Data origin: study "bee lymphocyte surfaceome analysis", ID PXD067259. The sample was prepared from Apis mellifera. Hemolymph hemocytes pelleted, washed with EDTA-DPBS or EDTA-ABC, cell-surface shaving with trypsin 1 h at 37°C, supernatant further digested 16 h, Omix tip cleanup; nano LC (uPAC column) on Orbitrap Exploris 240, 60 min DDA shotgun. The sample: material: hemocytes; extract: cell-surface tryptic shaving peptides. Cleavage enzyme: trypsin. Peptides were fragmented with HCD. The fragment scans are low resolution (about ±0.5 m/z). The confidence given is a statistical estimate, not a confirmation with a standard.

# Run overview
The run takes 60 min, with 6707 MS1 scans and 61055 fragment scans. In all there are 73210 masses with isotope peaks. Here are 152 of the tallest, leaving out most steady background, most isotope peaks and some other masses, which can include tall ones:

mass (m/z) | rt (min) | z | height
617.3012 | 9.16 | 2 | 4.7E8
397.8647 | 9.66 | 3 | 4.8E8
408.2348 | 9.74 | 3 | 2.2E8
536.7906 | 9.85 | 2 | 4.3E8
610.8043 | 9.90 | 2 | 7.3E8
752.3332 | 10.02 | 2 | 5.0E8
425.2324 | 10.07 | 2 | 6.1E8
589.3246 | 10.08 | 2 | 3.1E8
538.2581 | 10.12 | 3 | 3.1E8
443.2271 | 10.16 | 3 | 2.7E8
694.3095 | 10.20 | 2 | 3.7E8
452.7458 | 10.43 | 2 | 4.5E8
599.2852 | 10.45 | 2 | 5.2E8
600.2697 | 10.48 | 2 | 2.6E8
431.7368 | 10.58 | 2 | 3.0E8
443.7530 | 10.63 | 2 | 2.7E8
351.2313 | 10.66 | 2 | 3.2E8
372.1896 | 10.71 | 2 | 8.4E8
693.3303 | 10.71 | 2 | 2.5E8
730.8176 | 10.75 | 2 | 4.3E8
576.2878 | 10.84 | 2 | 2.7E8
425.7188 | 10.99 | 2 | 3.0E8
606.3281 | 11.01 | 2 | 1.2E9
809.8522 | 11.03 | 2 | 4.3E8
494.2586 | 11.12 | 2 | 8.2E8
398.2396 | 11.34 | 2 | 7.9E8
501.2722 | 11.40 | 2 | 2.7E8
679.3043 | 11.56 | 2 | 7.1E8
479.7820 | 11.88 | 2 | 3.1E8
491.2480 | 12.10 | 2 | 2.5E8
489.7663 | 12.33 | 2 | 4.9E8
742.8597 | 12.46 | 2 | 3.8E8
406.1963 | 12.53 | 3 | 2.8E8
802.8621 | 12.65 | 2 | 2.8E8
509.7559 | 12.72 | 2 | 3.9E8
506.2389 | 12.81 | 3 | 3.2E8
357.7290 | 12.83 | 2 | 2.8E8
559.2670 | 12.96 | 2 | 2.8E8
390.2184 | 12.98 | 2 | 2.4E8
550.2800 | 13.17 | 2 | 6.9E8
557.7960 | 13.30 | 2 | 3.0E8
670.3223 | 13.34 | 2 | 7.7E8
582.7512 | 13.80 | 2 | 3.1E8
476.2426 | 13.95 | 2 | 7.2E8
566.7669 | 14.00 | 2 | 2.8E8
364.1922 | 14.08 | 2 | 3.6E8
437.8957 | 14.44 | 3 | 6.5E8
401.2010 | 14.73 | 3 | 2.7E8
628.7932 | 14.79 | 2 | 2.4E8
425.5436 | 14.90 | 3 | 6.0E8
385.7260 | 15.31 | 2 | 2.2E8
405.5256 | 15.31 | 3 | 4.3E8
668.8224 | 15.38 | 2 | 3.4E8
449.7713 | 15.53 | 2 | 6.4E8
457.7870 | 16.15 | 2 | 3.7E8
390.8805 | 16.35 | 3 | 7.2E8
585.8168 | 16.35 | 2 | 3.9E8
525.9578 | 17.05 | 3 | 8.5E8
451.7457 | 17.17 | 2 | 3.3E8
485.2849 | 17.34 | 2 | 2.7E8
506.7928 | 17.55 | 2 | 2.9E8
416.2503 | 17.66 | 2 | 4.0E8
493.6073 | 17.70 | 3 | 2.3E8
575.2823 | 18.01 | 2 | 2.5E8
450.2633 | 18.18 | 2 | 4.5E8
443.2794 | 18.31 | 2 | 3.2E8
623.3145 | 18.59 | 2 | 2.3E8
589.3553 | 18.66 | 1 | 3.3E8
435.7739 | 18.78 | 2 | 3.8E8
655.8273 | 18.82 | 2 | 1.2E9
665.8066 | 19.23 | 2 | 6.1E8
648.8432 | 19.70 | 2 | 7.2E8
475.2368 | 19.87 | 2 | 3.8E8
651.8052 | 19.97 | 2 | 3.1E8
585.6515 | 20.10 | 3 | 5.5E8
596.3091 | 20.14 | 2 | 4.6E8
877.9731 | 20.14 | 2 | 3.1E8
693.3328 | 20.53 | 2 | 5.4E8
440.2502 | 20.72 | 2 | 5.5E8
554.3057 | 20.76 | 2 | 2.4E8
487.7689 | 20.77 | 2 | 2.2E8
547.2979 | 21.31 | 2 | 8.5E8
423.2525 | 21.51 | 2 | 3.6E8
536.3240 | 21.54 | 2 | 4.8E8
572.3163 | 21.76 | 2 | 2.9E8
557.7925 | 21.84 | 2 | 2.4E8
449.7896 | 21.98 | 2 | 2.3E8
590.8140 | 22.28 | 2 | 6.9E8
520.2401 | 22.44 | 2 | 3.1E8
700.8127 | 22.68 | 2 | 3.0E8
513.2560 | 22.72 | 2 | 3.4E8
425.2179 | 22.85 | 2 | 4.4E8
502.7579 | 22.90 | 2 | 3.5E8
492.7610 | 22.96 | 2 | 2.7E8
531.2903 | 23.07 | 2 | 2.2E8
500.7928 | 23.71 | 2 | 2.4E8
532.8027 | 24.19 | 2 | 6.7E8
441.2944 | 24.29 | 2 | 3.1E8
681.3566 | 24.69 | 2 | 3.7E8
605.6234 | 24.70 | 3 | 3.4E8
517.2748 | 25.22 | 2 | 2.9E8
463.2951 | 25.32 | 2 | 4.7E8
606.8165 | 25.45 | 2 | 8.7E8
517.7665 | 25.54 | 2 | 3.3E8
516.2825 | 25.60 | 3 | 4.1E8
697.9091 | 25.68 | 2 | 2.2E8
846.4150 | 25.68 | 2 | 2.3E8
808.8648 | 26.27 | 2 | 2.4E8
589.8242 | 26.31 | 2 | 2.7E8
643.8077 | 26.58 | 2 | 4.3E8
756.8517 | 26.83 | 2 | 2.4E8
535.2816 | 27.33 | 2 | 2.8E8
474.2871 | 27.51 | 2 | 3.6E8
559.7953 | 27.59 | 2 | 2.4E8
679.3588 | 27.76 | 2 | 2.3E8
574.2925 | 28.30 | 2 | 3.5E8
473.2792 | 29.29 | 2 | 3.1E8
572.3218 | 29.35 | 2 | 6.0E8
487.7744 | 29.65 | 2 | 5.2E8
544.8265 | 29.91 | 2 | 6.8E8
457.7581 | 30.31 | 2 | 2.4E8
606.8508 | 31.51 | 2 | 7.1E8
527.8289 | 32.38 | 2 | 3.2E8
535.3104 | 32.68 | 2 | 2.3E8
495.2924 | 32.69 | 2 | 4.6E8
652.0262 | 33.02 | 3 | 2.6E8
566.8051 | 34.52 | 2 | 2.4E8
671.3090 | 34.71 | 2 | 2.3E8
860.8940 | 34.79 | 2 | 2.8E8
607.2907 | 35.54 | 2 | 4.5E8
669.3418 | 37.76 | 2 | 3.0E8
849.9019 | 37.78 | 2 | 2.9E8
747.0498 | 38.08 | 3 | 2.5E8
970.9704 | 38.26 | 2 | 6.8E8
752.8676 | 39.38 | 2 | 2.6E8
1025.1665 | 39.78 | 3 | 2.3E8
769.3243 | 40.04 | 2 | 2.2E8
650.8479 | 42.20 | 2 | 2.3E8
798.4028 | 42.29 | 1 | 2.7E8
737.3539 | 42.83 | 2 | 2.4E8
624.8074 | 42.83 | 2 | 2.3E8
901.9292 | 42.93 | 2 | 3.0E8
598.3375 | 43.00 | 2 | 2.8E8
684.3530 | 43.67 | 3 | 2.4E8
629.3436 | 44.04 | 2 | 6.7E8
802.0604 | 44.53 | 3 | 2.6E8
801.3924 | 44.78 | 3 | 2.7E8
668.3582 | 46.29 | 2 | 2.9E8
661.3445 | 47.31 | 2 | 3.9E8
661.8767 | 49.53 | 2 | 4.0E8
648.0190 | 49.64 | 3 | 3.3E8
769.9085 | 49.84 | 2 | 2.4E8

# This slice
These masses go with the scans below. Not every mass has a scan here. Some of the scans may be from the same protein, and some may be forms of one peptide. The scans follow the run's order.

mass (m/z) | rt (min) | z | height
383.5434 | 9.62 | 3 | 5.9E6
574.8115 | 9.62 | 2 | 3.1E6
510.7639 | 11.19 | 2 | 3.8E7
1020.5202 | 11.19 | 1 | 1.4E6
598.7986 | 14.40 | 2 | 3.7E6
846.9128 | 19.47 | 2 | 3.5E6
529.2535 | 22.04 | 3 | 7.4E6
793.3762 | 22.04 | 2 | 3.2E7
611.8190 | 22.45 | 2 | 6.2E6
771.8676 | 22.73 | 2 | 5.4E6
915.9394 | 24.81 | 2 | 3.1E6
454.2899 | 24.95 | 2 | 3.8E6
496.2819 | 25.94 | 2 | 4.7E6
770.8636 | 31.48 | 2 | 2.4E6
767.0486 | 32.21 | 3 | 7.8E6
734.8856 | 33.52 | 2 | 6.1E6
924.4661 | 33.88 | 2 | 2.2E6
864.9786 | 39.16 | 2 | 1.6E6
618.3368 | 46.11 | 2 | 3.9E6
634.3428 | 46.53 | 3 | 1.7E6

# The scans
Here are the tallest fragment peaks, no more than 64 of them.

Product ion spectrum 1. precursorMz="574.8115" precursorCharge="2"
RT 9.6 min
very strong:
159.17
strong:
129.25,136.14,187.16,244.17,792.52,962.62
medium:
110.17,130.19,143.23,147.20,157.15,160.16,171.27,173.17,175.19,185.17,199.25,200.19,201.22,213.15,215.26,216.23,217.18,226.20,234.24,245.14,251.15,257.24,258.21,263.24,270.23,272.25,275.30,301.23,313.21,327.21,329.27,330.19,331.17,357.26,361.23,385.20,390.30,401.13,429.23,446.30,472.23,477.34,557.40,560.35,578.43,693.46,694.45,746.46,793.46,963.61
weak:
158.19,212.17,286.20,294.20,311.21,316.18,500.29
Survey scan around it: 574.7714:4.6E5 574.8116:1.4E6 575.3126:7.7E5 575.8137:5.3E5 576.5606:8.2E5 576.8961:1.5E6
Candidate: SVGIVDTSDKK
Posterior probability: 99%
Source protein: Large ribosomal subunit protein eL28 (552774, A0A7M7ILV3)
Fragment ions: a2 at 159.17, b3 at 244.17, y9 at 962.62, y7 at 792.52, b2 at 187.16, y1-H2O at 129.25, y2 at 275.30, y1 at 147.20, y6 at 693.46, y9 isotope at 963.61, a4 at 329.27, y5 at 578.43, y7 isotope at 793.46, y4 at 477.34, b4 at 357.26, b3-H2O at 226.20, y6 isotope at 694.45, y5-H2O at 560.35, y2-NH3 at 258.21, a3 at 216.23, y2-H2O at 257.24, y3 at 390.30

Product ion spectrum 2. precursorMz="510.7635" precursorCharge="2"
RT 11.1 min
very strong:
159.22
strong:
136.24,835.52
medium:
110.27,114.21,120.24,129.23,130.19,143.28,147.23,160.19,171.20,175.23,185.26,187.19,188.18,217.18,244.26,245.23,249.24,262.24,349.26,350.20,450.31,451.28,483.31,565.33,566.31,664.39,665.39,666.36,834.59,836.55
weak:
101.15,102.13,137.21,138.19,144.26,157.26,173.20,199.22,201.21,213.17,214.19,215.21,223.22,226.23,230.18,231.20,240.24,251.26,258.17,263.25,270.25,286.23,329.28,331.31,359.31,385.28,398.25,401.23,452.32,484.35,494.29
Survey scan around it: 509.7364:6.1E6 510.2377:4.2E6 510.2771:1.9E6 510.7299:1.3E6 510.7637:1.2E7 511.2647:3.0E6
Relative to scan 1, the neutral mass is about 128.10 Da lighter. Shared peaks include scan 1's b2, b3 and y1. Shifted by that mass: scan 1's y3 to 262.24 (y2 here), y4 to 349.26 (y3 here), y5 to 450.31 (y4 here), y6 to 565.33 (y5 here), y7 to 664.39 (y6 here).
Candidate: SVGIVDTSDK
Posterior probability: 99%
Source protein: Large ribosomal subunit protein eL28 (552774, A0A7M7ILV3)
Fragment ions: a2 at 159.22, b2 at 187.19, b3 at 244.26, y1-H2O at 129.23, y1 at 147.23, y4 at 450.31, y5 at 565.33, y6 at 664.39, y3 at 349.26, y2 at 262.24, y8 at 834.59, y3-H2O at 331.31, a4 at 329.28, b3-H2O at 226.23

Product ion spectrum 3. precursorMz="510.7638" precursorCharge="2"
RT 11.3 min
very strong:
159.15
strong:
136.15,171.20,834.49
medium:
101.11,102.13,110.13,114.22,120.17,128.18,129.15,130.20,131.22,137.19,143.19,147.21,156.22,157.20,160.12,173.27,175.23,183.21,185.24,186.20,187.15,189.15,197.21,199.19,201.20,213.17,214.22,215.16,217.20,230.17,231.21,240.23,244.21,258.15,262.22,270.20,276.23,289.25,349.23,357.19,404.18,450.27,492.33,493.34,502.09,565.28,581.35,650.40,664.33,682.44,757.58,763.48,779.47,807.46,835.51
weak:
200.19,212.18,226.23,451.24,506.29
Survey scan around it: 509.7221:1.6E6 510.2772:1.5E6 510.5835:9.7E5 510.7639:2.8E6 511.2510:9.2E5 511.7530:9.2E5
Same precursor as scan 2 and at about the same time. Shared peaks include that scan's b3, y1, y2, y3, y4, y5, y6 and y8.
Candidate: SVGIVDTSDK
Posterior probability: 99%
Source protein: Large ribosomal subunit protein eL28 (552774, A0A7M7ILV3)
Fragment ions: a2 at 159.15, y8 at 834.49, b3 at 244.21, b2 at 187.15, y1-H2O at 129.15, y4 at 450.27, y6 at 664.33, y1 at 147.21, y5 at 565.28, y8 isotope at 835.51, y3 at 349.23, y2 at 262.22, b4 at 357.19, y4 isotope at 451.24, b3-H2O at 226.23

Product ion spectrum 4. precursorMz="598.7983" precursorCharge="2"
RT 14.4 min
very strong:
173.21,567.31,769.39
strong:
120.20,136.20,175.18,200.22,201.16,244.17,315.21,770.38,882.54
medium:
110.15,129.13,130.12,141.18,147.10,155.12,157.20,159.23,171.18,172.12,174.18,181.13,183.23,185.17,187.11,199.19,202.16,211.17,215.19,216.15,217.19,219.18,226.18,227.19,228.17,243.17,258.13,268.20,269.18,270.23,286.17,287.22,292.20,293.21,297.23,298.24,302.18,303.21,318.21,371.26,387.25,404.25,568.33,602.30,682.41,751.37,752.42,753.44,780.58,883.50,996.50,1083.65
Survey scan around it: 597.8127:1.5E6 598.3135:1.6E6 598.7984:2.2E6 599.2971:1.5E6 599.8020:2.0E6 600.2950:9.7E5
Candidate: LSNISDYTQR
Posterior probability: 99%
Source protein: Dynein heavy chain, cytoplasmic (LOC725068, A0A7M7L8C8)
Fragment ions: y6 at 769.39, a2 at 173.21, y4 at 567.31, imm(Y) at 136.20, b3 at 315.21, y1 at 175.18, y7 at 882.54, y6 isotope at 770.38, y5 at 682.41, b3-H2O at 297.23, y2 at 303.21, y9 at 1083.65, y4 isotope at 568.33, b2-H2O at 183.23, y8 at 996.50, y7 isotope at 883.50, y2-NH3 at 286.17, y3-NH3 at 387.25, y6-H2O at 751.37, y1-H2O at 157.20, y3 at 404.25

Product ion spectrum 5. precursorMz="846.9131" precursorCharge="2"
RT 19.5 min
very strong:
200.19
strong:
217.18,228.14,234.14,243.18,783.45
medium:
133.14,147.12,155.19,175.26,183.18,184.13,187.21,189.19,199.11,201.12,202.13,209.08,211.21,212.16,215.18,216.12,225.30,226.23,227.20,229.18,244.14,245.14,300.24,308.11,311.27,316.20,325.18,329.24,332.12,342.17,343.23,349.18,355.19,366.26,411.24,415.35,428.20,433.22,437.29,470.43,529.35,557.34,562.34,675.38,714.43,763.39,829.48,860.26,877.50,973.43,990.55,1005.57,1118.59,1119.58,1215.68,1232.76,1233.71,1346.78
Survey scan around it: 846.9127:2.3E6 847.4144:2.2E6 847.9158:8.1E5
Candidate: NINKPFSTESNNLTN
Posterior probability: 99%
Source protein: Large ribosomal subunit protein eL28 (552774, A0A7M7ILV3)
Fragment ions: a2 at 200.19, b7-H2O at 783.45, b2 at 228.14, y2 at 234.14, y2-NH3 at 217.18, y1 at 133.14, b3 at 342.17, b11 at 1232.76, y3-H2O at 329.24, b3-NH3 at 325.18, b12 at 1346.78, b4 at 470.43, b11 isotope at 1233.71, b2-NH3 at 211.21, b6 at 714.43, b11-NH3 at 1215.68, y5-H2O at 557.34, b10 at 1118.59

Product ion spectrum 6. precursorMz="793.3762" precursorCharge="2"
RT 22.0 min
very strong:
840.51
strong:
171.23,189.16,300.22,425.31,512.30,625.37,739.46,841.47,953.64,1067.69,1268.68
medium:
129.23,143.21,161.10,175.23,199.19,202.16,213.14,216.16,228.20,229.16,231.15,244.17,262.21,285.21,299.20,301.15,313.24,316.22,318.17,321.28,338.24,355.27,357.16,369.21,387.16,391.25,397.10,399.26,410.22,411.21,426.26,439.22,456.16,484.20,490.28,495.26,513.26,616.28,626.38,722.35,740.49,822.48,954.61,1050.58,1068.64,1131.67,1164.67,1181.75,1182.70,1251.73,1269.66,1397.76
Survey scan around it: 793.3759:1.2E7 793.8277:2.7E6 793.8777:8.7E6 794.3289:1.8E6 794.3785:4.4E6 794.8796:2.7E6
Candidate: STESNNLTNLSSYR
Posterior probability: 99%
Source protein: Large ribosomal subunit protein eL28 (552774, A0A7M7ILV3)
Fragment ions: y7 at 840.51, y4 at 512.30, b2-H2O at 171.23, y6 at 739.46, y8 at 953.64, y7 isotope at 841.47, y11 at 1268.68, b3-H2O at 300.22, y5 at 625.37, y9 at 1067.69, b2 at 189.16, y3 at 425.31, y1 at 175.23, y10 at 1181.75, y11 isotope at 1269.66, y9 isotope at 1068.64, a2 at 161.10, y6 isotope at 740.49, y8 isotope at 954.61, y4 isotope at 513.26, y2 at 338.24, y10 isotope at 1182.70, y12 at 1397.76, b3 at 318.17, y2-NH3 at 321.28, y5 isotope at 626.38, y11-NH3 at 1251.73, y6-NH3 at 722.35, b6-NH3 at 616.28, y9-NH3 at 1050.58, y3 isotope at 426.26, b4-H2O at 387.16, y7-H2O at 822.48, y4-NH3 at 495.26, y10-NH3 at 1164.67

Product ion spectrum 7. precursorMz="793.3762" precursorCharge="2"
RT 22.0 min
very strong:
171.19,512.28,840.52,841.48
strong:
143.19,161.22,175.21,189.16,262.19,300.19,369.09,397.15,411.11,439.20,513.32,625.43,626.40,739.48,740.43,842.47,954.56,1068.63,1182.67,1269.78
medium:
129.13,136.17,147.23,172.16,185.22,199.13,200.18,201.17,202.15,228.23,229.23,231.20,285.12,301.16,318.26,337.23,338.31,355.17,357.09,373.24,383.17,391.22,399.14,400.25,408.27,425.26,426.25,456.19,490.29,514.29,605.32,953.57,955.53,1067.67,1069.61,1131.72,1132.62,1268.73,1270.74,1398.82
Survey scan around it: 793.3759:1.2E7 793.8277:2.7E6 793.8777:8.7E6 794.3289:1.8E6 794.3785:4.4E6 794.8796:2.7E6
Same precursor as scan 6 and at about the same time. The peaks in common include scan 6's y3, y4, y5, y6, y7, y8, y9 and y11.
Candidate: STESNNLTNLSSYR
Posterior probability: 99%
Source protein: Large ribosomal subunit protein eL28 (552774, A0A7M7ILV3)
Fragment ions: y7 at 840.52, y4 at 512.28, b2-H2O at 171.19, b3-H2O at 300.19, y1 at 175.21, y6 at 739.48, b2 at 189.16, y5 at 625.43, a2 at 161.22, y3 at 425.26, y8 at 953.57, a6 at 605.32, y9 at 1067.67, y3-NH3 at 408.27, b3 at 318.26, y2 at 338.31, imm(Y) at 136.17, y11 at 1268.73

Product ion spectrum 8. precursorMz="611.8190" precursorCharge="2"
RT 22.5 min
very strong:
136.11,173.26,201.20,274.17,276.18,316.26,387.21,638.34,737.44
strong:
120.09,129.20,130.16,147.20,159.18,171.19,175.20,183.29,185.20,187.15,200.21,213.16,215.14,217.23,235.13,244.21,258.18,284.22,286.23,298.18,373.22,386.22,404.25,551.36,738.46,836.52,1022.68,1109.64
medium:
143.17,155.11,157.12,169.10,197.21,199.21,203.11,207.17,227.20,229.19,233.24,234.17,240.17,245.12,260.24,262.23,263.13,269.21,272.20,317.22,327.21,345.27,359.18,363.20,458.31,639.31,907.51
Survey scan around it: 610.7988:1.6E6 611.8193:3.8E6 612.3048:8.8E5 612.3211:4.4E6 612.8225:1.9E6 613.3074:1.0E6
Candidate: LSDAVVSFQEK
Posterior probability: 99%
Source protein: Dynein heavy chain, cytoplasmic (LOC725068, A0A7M7L8C8)
Fragment ions: b3 at 316.26, y6 at 737.44, b2 at 201.20, y5 at 638.34, b4 at 387.21, a2 at 173.26, y2 at 276.18, imm(F) at 120.09, y1-H2O at 129.20, b3-H2O at 298.18, y1 at 147.20, y6 isotope at 738.46, y4 at 551.36, y3 at 404.25, y7 at 836.52, y10 at 1109.64, y9 at 1022.68, a5 at 458.31, y5 isotope at 639.31, y8 at 907.51, a4 at 359.18

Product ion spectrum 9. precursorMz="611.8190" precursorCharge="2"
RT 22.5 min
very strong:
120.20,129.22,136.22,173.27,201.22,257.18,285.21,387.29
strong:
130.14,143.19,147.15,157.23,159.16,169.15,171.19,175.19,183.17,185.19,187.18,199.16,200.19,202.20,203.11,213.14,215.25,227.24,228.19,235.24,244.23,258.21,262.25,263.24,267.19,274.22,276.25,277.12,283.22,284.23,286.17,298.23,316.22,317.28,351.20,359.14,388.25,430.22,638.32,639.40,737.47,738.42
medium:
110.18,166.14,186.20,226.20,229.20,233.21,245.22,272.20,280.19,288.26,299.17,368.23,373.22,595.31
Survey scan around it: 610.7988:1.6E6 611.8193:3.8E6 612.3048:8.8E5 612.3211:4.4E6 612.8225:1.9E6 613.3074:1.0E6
The same precursor as scan 8 and at about the same time. The peaks in common include that scan's b2, b3, b4, y1, y2, y5 and y6.
Candidate: LSDAVVSFQEK
Posterior probability: 99%
Source protein: Dynein heavy chain, cytoplasmic (LOC725068, A0A7M7L8C8)
Fragment ions: imm(F) at 120.20, a2 at 173.27, y1-H2O at 129.22, b2 at 201.22, b4 at 387.29, b3 at 316.22, y1 at 147.15, y2 at 276.25, b2-H2O at 183.17, y5 at 638.32, b3-H2O at 298.23, y6 at 737.47, a3 at 288.26

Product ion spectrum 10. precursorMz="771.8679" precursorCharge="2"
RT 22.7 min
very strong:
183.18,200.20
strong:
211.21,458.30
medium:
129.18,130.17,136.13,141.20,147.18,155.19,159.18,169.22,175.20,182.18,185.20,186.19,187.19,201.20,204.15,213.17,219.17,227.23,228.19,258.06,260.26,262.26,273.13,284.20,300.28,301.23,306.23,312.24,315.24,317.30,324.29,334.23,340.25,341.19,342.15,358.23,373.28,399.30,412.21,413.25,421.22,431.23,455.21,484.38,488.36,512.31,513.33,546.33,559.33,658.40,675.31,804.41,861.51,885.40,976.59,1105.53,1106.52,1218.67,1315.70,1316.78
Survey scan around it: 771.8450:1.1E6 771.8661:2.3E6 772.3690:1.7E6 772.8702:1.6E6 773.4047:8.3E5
Candidate: NIPLEDGEEDNLGK
Posterior probability: 99%
Source protein: Dynein heavy chain, cytoplasmic (LOC725068, A0A7M7L8C8)
Fragment ions: a2 at 200.20, b2-NH3 at 211.21, y10 at 1105.53, y2 at 204.15, y4-H2O at 413.25, y1 at 147.18, b2 at 228.19, y1-H2O at 129.18, y12 at 1315.70, y9 at 976.59, y3-NH3 at 300.28, y4 or y8++ at 431.23, y6-NH3 or y12++ at 658.40, y8 at 861.51, y11 at 1218.67, y6 at 675.31, y12 isotope at 1316.78, y5 at 546.33, b4-NH3 at 421.22, y3 at 317.30, y10 isotope at 1106.52, y7 at 804.41

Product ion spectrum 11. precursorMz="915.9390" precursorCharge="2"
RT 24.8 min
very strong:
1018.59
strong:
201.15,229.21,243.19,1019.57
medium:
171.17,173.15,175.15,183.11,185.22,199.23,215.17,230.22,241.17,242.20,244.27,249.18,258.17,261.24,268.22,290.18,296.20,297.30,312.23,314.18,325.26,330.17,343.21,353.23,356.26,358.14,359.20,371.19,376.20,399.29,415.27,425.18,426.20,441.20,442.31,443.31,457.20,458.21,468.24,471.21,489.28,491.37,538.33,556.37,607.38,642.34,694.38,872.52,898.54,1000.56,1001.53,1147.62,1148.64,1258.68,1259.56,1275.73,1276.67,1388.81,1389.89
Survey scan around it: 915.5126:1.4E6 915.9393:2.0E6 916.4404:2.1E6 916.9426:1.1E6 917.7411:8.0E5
Candidate: EALELQEPGAVSTSEDR
Posterior probability: 99%
Source protein: Dynein heavy chain, cytoplasmic (LOC725068, A0A7M7L8C8)
Fragment ions: y10 at 1018.59, y10 isotope at 1019.57, b2 at 201.15, y11 at 1147.62, y1 at 175.15, y6 at 694.38, b4-H2O at 425.18, b3 at 314.18, b3-H2O at 296.20, y12-NH3 at 1258.68, b4 at 443.31, y11 isotope at 1148.64, y12 at 1275.73, y13 at 1388.81, a2 at 173.15, y2 at 290.18, b2-H2O at 183.11, b4-H2O isotope at 426.20, a4 at 415.27, y12-NH3 isotope at 1259.56, y5 at 607.38, y12 isotope at 1276.67, y10-H2O at 1000.56, b5-H2O at 538.33, b5 at 556.37, y13 isotope at 1389.89, y4-NH3 at 489.28

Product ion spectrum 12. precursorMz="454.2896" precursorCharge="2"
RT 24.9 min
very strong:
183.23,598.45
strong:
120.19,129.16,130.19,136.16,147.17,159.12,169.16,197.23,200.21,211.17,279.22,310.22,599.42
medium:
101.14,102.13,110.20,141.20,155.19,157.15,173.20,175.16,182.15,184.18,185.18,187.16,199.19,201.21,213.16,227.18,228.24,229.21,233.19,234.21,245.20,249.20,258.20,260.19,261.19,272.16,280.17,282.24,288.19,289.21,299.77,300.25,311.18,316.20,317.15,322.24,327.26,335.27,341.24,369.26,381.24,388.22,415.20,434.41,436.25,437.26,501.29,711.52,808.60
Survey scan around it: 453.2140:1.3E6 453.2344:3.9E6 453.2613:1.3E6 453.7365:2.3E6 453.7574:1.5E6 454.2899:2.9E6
Candidate: VPLPIVNR
Posterior probability: 99%
Source protein: Dynein heavy chain, cytoplasmic (LOC725068, A0A7M7L8C8)
Fragment ions: y5 at 598.45, b3 at 310.22, b2 at 197.23, a2 at 169.16, y5 isotope at 599.42, y1 at 175.16, y3 at 388.22, y5++ at 299.77, y6 at 711.52, y4 at 501.29, y2-NH3 at 272.16, y1-H2O at 157.15, y7 at 808.60, y2 at 289.21, a3 at 282.24

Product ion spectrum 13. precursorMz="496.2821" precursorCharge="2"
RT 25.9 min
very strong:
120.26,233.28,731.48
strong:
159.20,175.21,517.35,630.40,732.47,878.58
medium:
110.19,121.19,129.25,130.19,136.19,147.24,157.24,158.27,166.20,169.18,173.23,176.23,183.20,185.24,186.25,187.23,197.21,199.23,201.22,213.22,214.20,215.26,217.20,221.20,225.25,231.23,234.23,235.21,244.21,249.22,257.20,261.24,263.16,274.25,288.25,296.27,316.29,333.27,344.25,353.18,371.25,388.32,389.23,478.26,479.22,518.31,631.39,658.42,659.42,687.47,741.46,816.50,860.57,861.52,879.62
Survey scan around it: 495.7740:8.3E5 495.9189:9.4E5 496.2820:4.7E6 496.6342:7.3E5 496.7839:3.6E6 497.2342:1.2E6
Candidate: IFTIENVR
Posterior probability: 99%
Source protein: Dynein heavy chain, cytoplasmic (LOC725068, A0A7M7L8C8)
Fragment ions: y6 at 731.48, imm(F) at 120.26, a2 at 233.28, y6 isotope at 732.47, y5 at 630.40, y4 at 517.35, y7 at 878.58, y1 at 175.21, b2 at 261.24, y3 at 388.32, y7 isotope at 879.62, y7-H2O at 860.57, y5 isotope at 631.39, b3-H2O at 344.25, y4 isotope at 518.31, y3-NH3 at 371.25, y2-NH3 at 257.20, y1-NH3 at 158.27, y1-H2O at 157.24, y2 at 274.25, y3 isotope at 389.23

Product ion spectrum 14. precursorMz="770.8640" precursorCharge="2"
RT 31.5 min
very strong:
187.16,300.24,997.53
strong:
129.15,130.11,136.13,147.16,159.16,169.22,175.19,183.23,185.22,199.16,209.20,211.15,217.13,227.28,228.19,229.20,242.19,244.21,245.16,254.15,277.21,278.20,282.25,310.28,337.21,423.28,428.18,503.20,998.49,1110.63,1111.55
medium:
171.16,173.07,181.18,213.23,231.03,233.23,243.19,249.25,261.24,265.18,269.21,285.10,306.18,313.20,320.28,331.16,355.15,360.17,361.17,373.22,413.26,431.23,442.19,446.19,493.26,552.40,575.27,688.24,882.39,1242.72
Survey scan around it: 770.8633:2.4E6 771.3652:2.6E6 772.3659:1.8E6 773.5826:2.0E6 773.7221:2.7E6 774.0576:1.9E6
Candidate: EGLMLDSNEELYK
Posterior probability: 99%
Source protein: Dynein heavy chain, cytoplasmic (LOC725068, A0A7M7L8C8)
Fragment ions: b3 at 300.24, b2 at 187.16, y8 at 997.53, imm(Y) at 136.13, b2-H2O at 169.22, y2 at 310.28, y1 at 147.16, b3-H2O at 282.25, y3 at 423.28, y9 at 1110.63, y1-H2O at 129.15, a2 at 159.16, y8 isotope at 998.49, b4-H2O at 413.26, y7 at 882.39, y4 at 552.40, b4 at 431.23

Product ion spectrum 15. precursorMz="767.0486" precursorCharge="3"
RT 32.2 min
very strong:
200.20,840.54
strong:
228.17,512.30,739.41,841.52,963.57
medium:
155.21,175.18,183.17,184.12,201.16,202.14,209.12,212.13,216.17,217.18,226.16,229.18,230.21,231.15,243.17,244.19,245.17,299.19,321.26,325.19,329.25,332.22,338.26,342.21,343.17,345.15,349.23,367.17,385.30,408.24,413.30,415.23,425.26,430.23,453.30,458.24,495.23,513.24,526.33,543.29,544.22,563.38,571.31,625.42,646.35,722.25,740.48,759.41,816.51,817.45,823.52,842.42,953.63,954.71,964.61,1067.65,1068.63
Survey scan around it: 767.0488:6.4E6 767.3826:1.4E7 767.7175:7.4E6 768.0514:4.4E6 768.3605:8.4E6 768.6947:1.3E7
Relative to scan 5, this peptide measures about 606.31 Da heavier. Recurring here: scan 5's b2 and b3. Shifted by that mass: scan 5's y1 to 739.41 (y6 here), y2 to 840.54 (y7 here).
Candidate: NINKPFSTESNNLTNLSSYR
Posterior probability: 99%
Source protein: Large ribosomal subunit protein eL28 (552774, A0A7M7ILV3)
Fragment ions: a2 at 200.20, y7 at 840.54, y4 at 512.30, y6 at 739.41, y7 isotope at 841.52, b2 at 228.17, y5 at 625.42, y8 at 953.63, y6 isotope at 740.48, y3 at 425.26, y1 at 175.18, y4 isotope at 513.24, y8 isotope at 954.71, y2 at 338.26, y9 at 1067.65, b3 at 342.21, y7-NH3 at 823.52, y4-NH3 at 495.23, y2-NH3 at 321.26, y3-NH3 at 408.24, b4-NH3 at 453.30, y9 isotope at 1068.63, b3-NH3 at 325.19

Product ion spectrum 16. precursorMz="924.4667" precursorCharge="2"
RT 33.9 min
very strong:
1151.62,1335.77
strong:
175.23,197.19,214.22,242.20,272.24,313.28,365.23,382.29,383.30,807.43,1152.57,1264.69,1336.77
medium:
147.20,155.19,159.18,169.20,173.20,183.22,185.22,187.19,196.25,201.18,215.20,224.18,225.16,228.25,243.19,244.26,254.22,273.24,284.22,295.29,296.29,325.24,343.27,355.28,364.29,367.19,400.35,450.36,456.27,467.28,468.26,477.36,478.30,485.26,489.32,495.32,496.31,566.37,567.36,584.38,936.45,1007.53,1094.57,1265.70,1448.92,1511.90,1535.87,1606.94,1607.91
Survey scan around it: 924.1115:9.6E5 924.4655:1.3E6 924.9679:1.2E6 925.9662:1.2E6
Candidate: QIASIAIGSAEGFNQADR
Posterior probability: 99%
Source protein: Dynein heavy chain, cytoplasmic (LOC725068, A0A7M7L8C8)
Fragment ions: y11 at 1151.62, y13 at 1335.77, a2 at 214.22, y1 at 175.23, y12 at 1264.69, y11 isotope at 1152.57, y13 isotope at 1336.77, y2-H2O at 272.24, b4-H2O at 382.29, b2 at 242.20, b3 at 313.28, y7 at 807.43, y10 at 1094.57, y16 at 1606.94, y15 at 1535.87, b4 at 400.35, y12 isotope at 1265.70, b3-H2O at 295.29, y3-H2O at 343.27, b5-H2O or y9-H2O++ at 495.32, y9 at 1007.53, b6-H2O at 566.37, b2-H2O at 224.18, y16 isotope at 1607.91, b6 at 584.38, y8 at 936.45, y4 at 489.32, y14 at 1448.92

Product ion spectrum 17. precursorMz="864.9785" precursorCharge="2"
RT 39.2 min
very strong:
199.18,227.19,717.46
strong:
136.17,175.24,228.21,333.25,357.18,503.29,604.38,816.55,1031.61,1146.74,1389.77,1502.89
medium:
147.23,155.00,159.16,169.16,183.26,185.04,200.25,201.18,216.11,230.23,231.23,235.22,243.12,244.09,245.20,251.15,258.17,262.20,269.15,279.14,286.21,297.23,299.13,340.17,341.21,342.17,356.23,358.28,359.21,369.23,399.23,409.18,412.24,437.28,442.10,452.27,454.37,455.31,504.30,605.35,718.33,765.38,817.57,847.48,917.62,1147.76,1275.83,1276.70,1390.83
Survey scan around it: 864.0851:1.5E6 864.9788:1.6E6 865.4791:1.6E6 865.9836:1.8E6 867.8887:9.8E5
Candidate: ILLNEDNTVITGIASR
Posterior probability: 99%
Source protein: Dynein heavy chain, cytoplasmic (LOC725068, A0A7M7L8C8)
Fragment ions: b2 at 227.19, a2 at 199.18, y7 at 717.46, y6 at 604.38, y8 at 816.55, y13 at 1389.77, y11 at 1146.74, y5 at 503.29, y3 at 333.25, y1 at 175.24, y10 at 1031.61, y14 at 1502.89, y12 at 1275.83, b3 at 340.17, y6 isotope at 605.35, y11 isotope at 1147.76, y2 at 262.20, y8 isotope at 817.57, y13 isotope at 1390.83, y7 isotope at 718.33, y12 isotope at 1276.70, y9 at 917.62, b4 at 454.37, b4-NH3 at 437.28, y5 isotope at 504.30

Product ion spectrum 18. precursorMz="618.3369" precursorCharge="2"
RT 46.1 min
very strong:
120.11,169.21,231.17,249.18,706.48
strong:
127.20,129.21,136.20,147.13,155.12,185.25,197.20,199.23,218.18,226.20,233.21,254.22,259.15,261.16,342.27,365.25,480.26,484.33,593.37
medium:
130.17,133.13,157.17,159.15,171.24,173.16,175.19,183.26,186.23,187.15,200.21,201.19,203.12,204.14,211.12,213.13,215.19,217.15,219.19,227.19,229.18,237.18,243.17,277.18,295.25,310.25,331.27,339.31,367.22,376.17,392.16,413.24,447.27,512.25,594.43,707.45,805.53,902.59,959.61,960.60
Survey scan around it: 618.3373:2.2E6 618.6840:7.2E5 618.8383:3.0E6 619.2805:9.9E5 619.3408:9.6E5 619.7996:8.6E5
Candidate: EFGPVIIDFAK
Posterior probability: 99%
Source protein: Dynein heavy chain, cytoplasmic (LOC725068, A0A7M7L8C8)
Fragment ions: a2 at 249.18, imm(F) at 120.11, y6 at 706.48, y5 at 593.37, y4 at 480.26, y3 at 365.25, b2-H2O at 259.15, y1 at 147.13, y1-H2O at 129.21, y2 at 218.18, y6 isotope at 707.45, y7 at 805.53, y2-NH3 at 201.19, y9 at 959.61, y5 isotope at 594.43, b4-H2O at 413.24, y8 at 902.59, b2 at 277.18, y9 isotope at 960.60, b5-H2O at 512.25

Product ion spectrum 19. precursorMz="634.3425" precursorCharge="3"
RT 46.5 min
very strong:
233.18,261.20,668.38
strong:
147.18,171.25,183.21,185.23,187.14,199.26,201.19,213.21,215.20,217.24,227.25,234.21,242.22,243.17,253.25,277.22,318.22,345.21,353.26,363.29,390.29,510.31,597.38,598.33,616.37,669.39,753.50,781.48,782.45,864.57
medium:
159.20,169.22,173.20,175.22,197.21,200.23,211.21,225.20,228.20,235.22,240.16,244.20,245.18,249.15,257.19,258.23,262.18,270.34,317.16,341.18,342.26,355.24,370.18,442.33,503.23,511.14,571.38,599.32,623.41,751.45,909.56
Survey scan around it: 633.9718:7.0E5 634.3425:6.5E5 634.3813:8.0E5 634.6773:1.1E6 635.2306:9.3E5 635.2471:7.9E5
Candidate: LRPDDALQQLQLFESK
Posterior probability: 99%
Source protein: Dynein heavy chain, cytoplasmic (LOC725068, A0A7M7L8C8)
Fragment ions: b6 at 668.38, b5 at 597.38, y2 at 234.21, b7 at 781.48, b6 isotope at 669.39, y1 at 147.18, y4 at 510.31, a2 at 242.22, b2-NH3 at 253.25, y3 at 363.29, y3-H2O at 345.21, y7 at 864.57, b7 isotope at 782.45, b8 at 909.56, y5 at 623.41, y6 at 751.45, b2 at 270.34

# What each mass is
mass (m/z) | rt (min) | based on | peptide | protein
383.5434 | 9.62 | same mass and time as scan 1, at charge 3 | SVGIVDTSDKK | Large ribosomal subunit protein eL28 (A0A7M7ILV3)
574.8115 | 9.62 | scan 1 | SVGIVDTSDKK | Large ribosomal subunit protein eL28 (A0A7M7ILV3)
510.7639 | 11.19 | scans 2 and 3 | SVGIVDTSDK | Large ribosomal subunit protein eL28 (A0A7M7ILV3)
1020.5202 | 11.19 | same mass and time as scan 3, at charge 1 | SVGIVDTSDK | Large ribosomal subunit protein eL28 (A0A7M7ILV3)
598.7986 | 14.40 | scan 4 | LSNISDYTQR | Dynein heavy chain, cytoplasmic (A0A7M7L8C8)
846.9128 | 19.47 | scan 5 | NINKPFSTESNNLTN | Large ribosomal subunit protein eL28 (A0A7M7ILV3)
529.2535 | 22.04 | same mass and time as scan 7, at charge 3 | STESNNLTNLSSYR | Large ribosomal subunit protein eL28 (A0A7M7ILV3)
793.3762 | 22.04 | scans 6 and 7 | STESNNLTNLSSYR | Large ribosomal subunit protein eL28 (A0A7M7ILV3)
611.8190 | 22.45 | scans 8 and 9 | LSDAVVSFQEK | Dynein heavy chain, cytoplasmic (A0A7M7L8C8)
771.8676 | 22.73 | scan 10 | NIPLEDGEEDNLGK | Dynein heavy chain, cytoplasmic (A0A7M7L8C8)
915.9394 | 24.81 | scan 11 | EALELQEPGAVSTSEDR | Dynein heavy chain, cytoplasmic (A0A7M7L8C8)
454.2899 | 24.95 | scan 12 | VPLPIVNR | Dynein heavy chain, cytoplasmic (A0A7M7L8C8)
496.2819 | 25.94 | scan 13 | IFTIENVR | Dynein heavy chain, cytoplasmic (A0A7M7L8C8)
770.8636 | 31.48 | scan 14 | EGLMLDSNEELYK | Dynein heavy chain, cytoplasmic (A0A7M7L8C8)
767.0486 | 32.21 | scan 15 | NINKPFSTESNNLTNLSSYR | Large ribosomal subunit protein eL28 (A0A7M7ILV3)
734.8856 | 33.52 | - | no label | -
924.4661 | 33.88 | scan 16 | QIASIAIGSAEGFNQADR | Dynein heavy chain, cytoplasmic (A0A7M7L8C8)
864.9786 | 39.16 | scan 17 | ILLNEDNTVITGIASR | Dynein heavy chain, cytoplasmic (A0A7M7L8C8)
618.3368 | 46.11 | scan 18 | EFGPVIIDFAK | Dynein heavy chain, cytoplasmic (A0A7M7L8C8)
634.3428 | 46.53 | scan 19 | LRPDDALQQLQLFESK | Dynein heavy chain, cytoplasmic (A0A7M7L8C8)

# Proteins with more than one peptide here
- Scans 1, 2, 3, 5, 6, 7 and 15: 5 peptides of Large ribosomal subunit protein eL28 (552774, A0A7M7ILV3). These scans cover residues 22-41 and 50-60 of its 138 residues.
- Scans 4, 8, 9, 10, 11, 12, 13, 14, 16, 17, 18 and 19: 11 peptides of Dynein heavy chain, cytoplasmic (LOC725068, A0A7M7L8C8). These scans cover residues 712-719, 755-762, 843-853, 1105-1115, 1275-1290, 1306-1322, 1668-1683, 2395-2408, 3048-3060, 3855-3864 and 4074-4091 of its 4663 residues.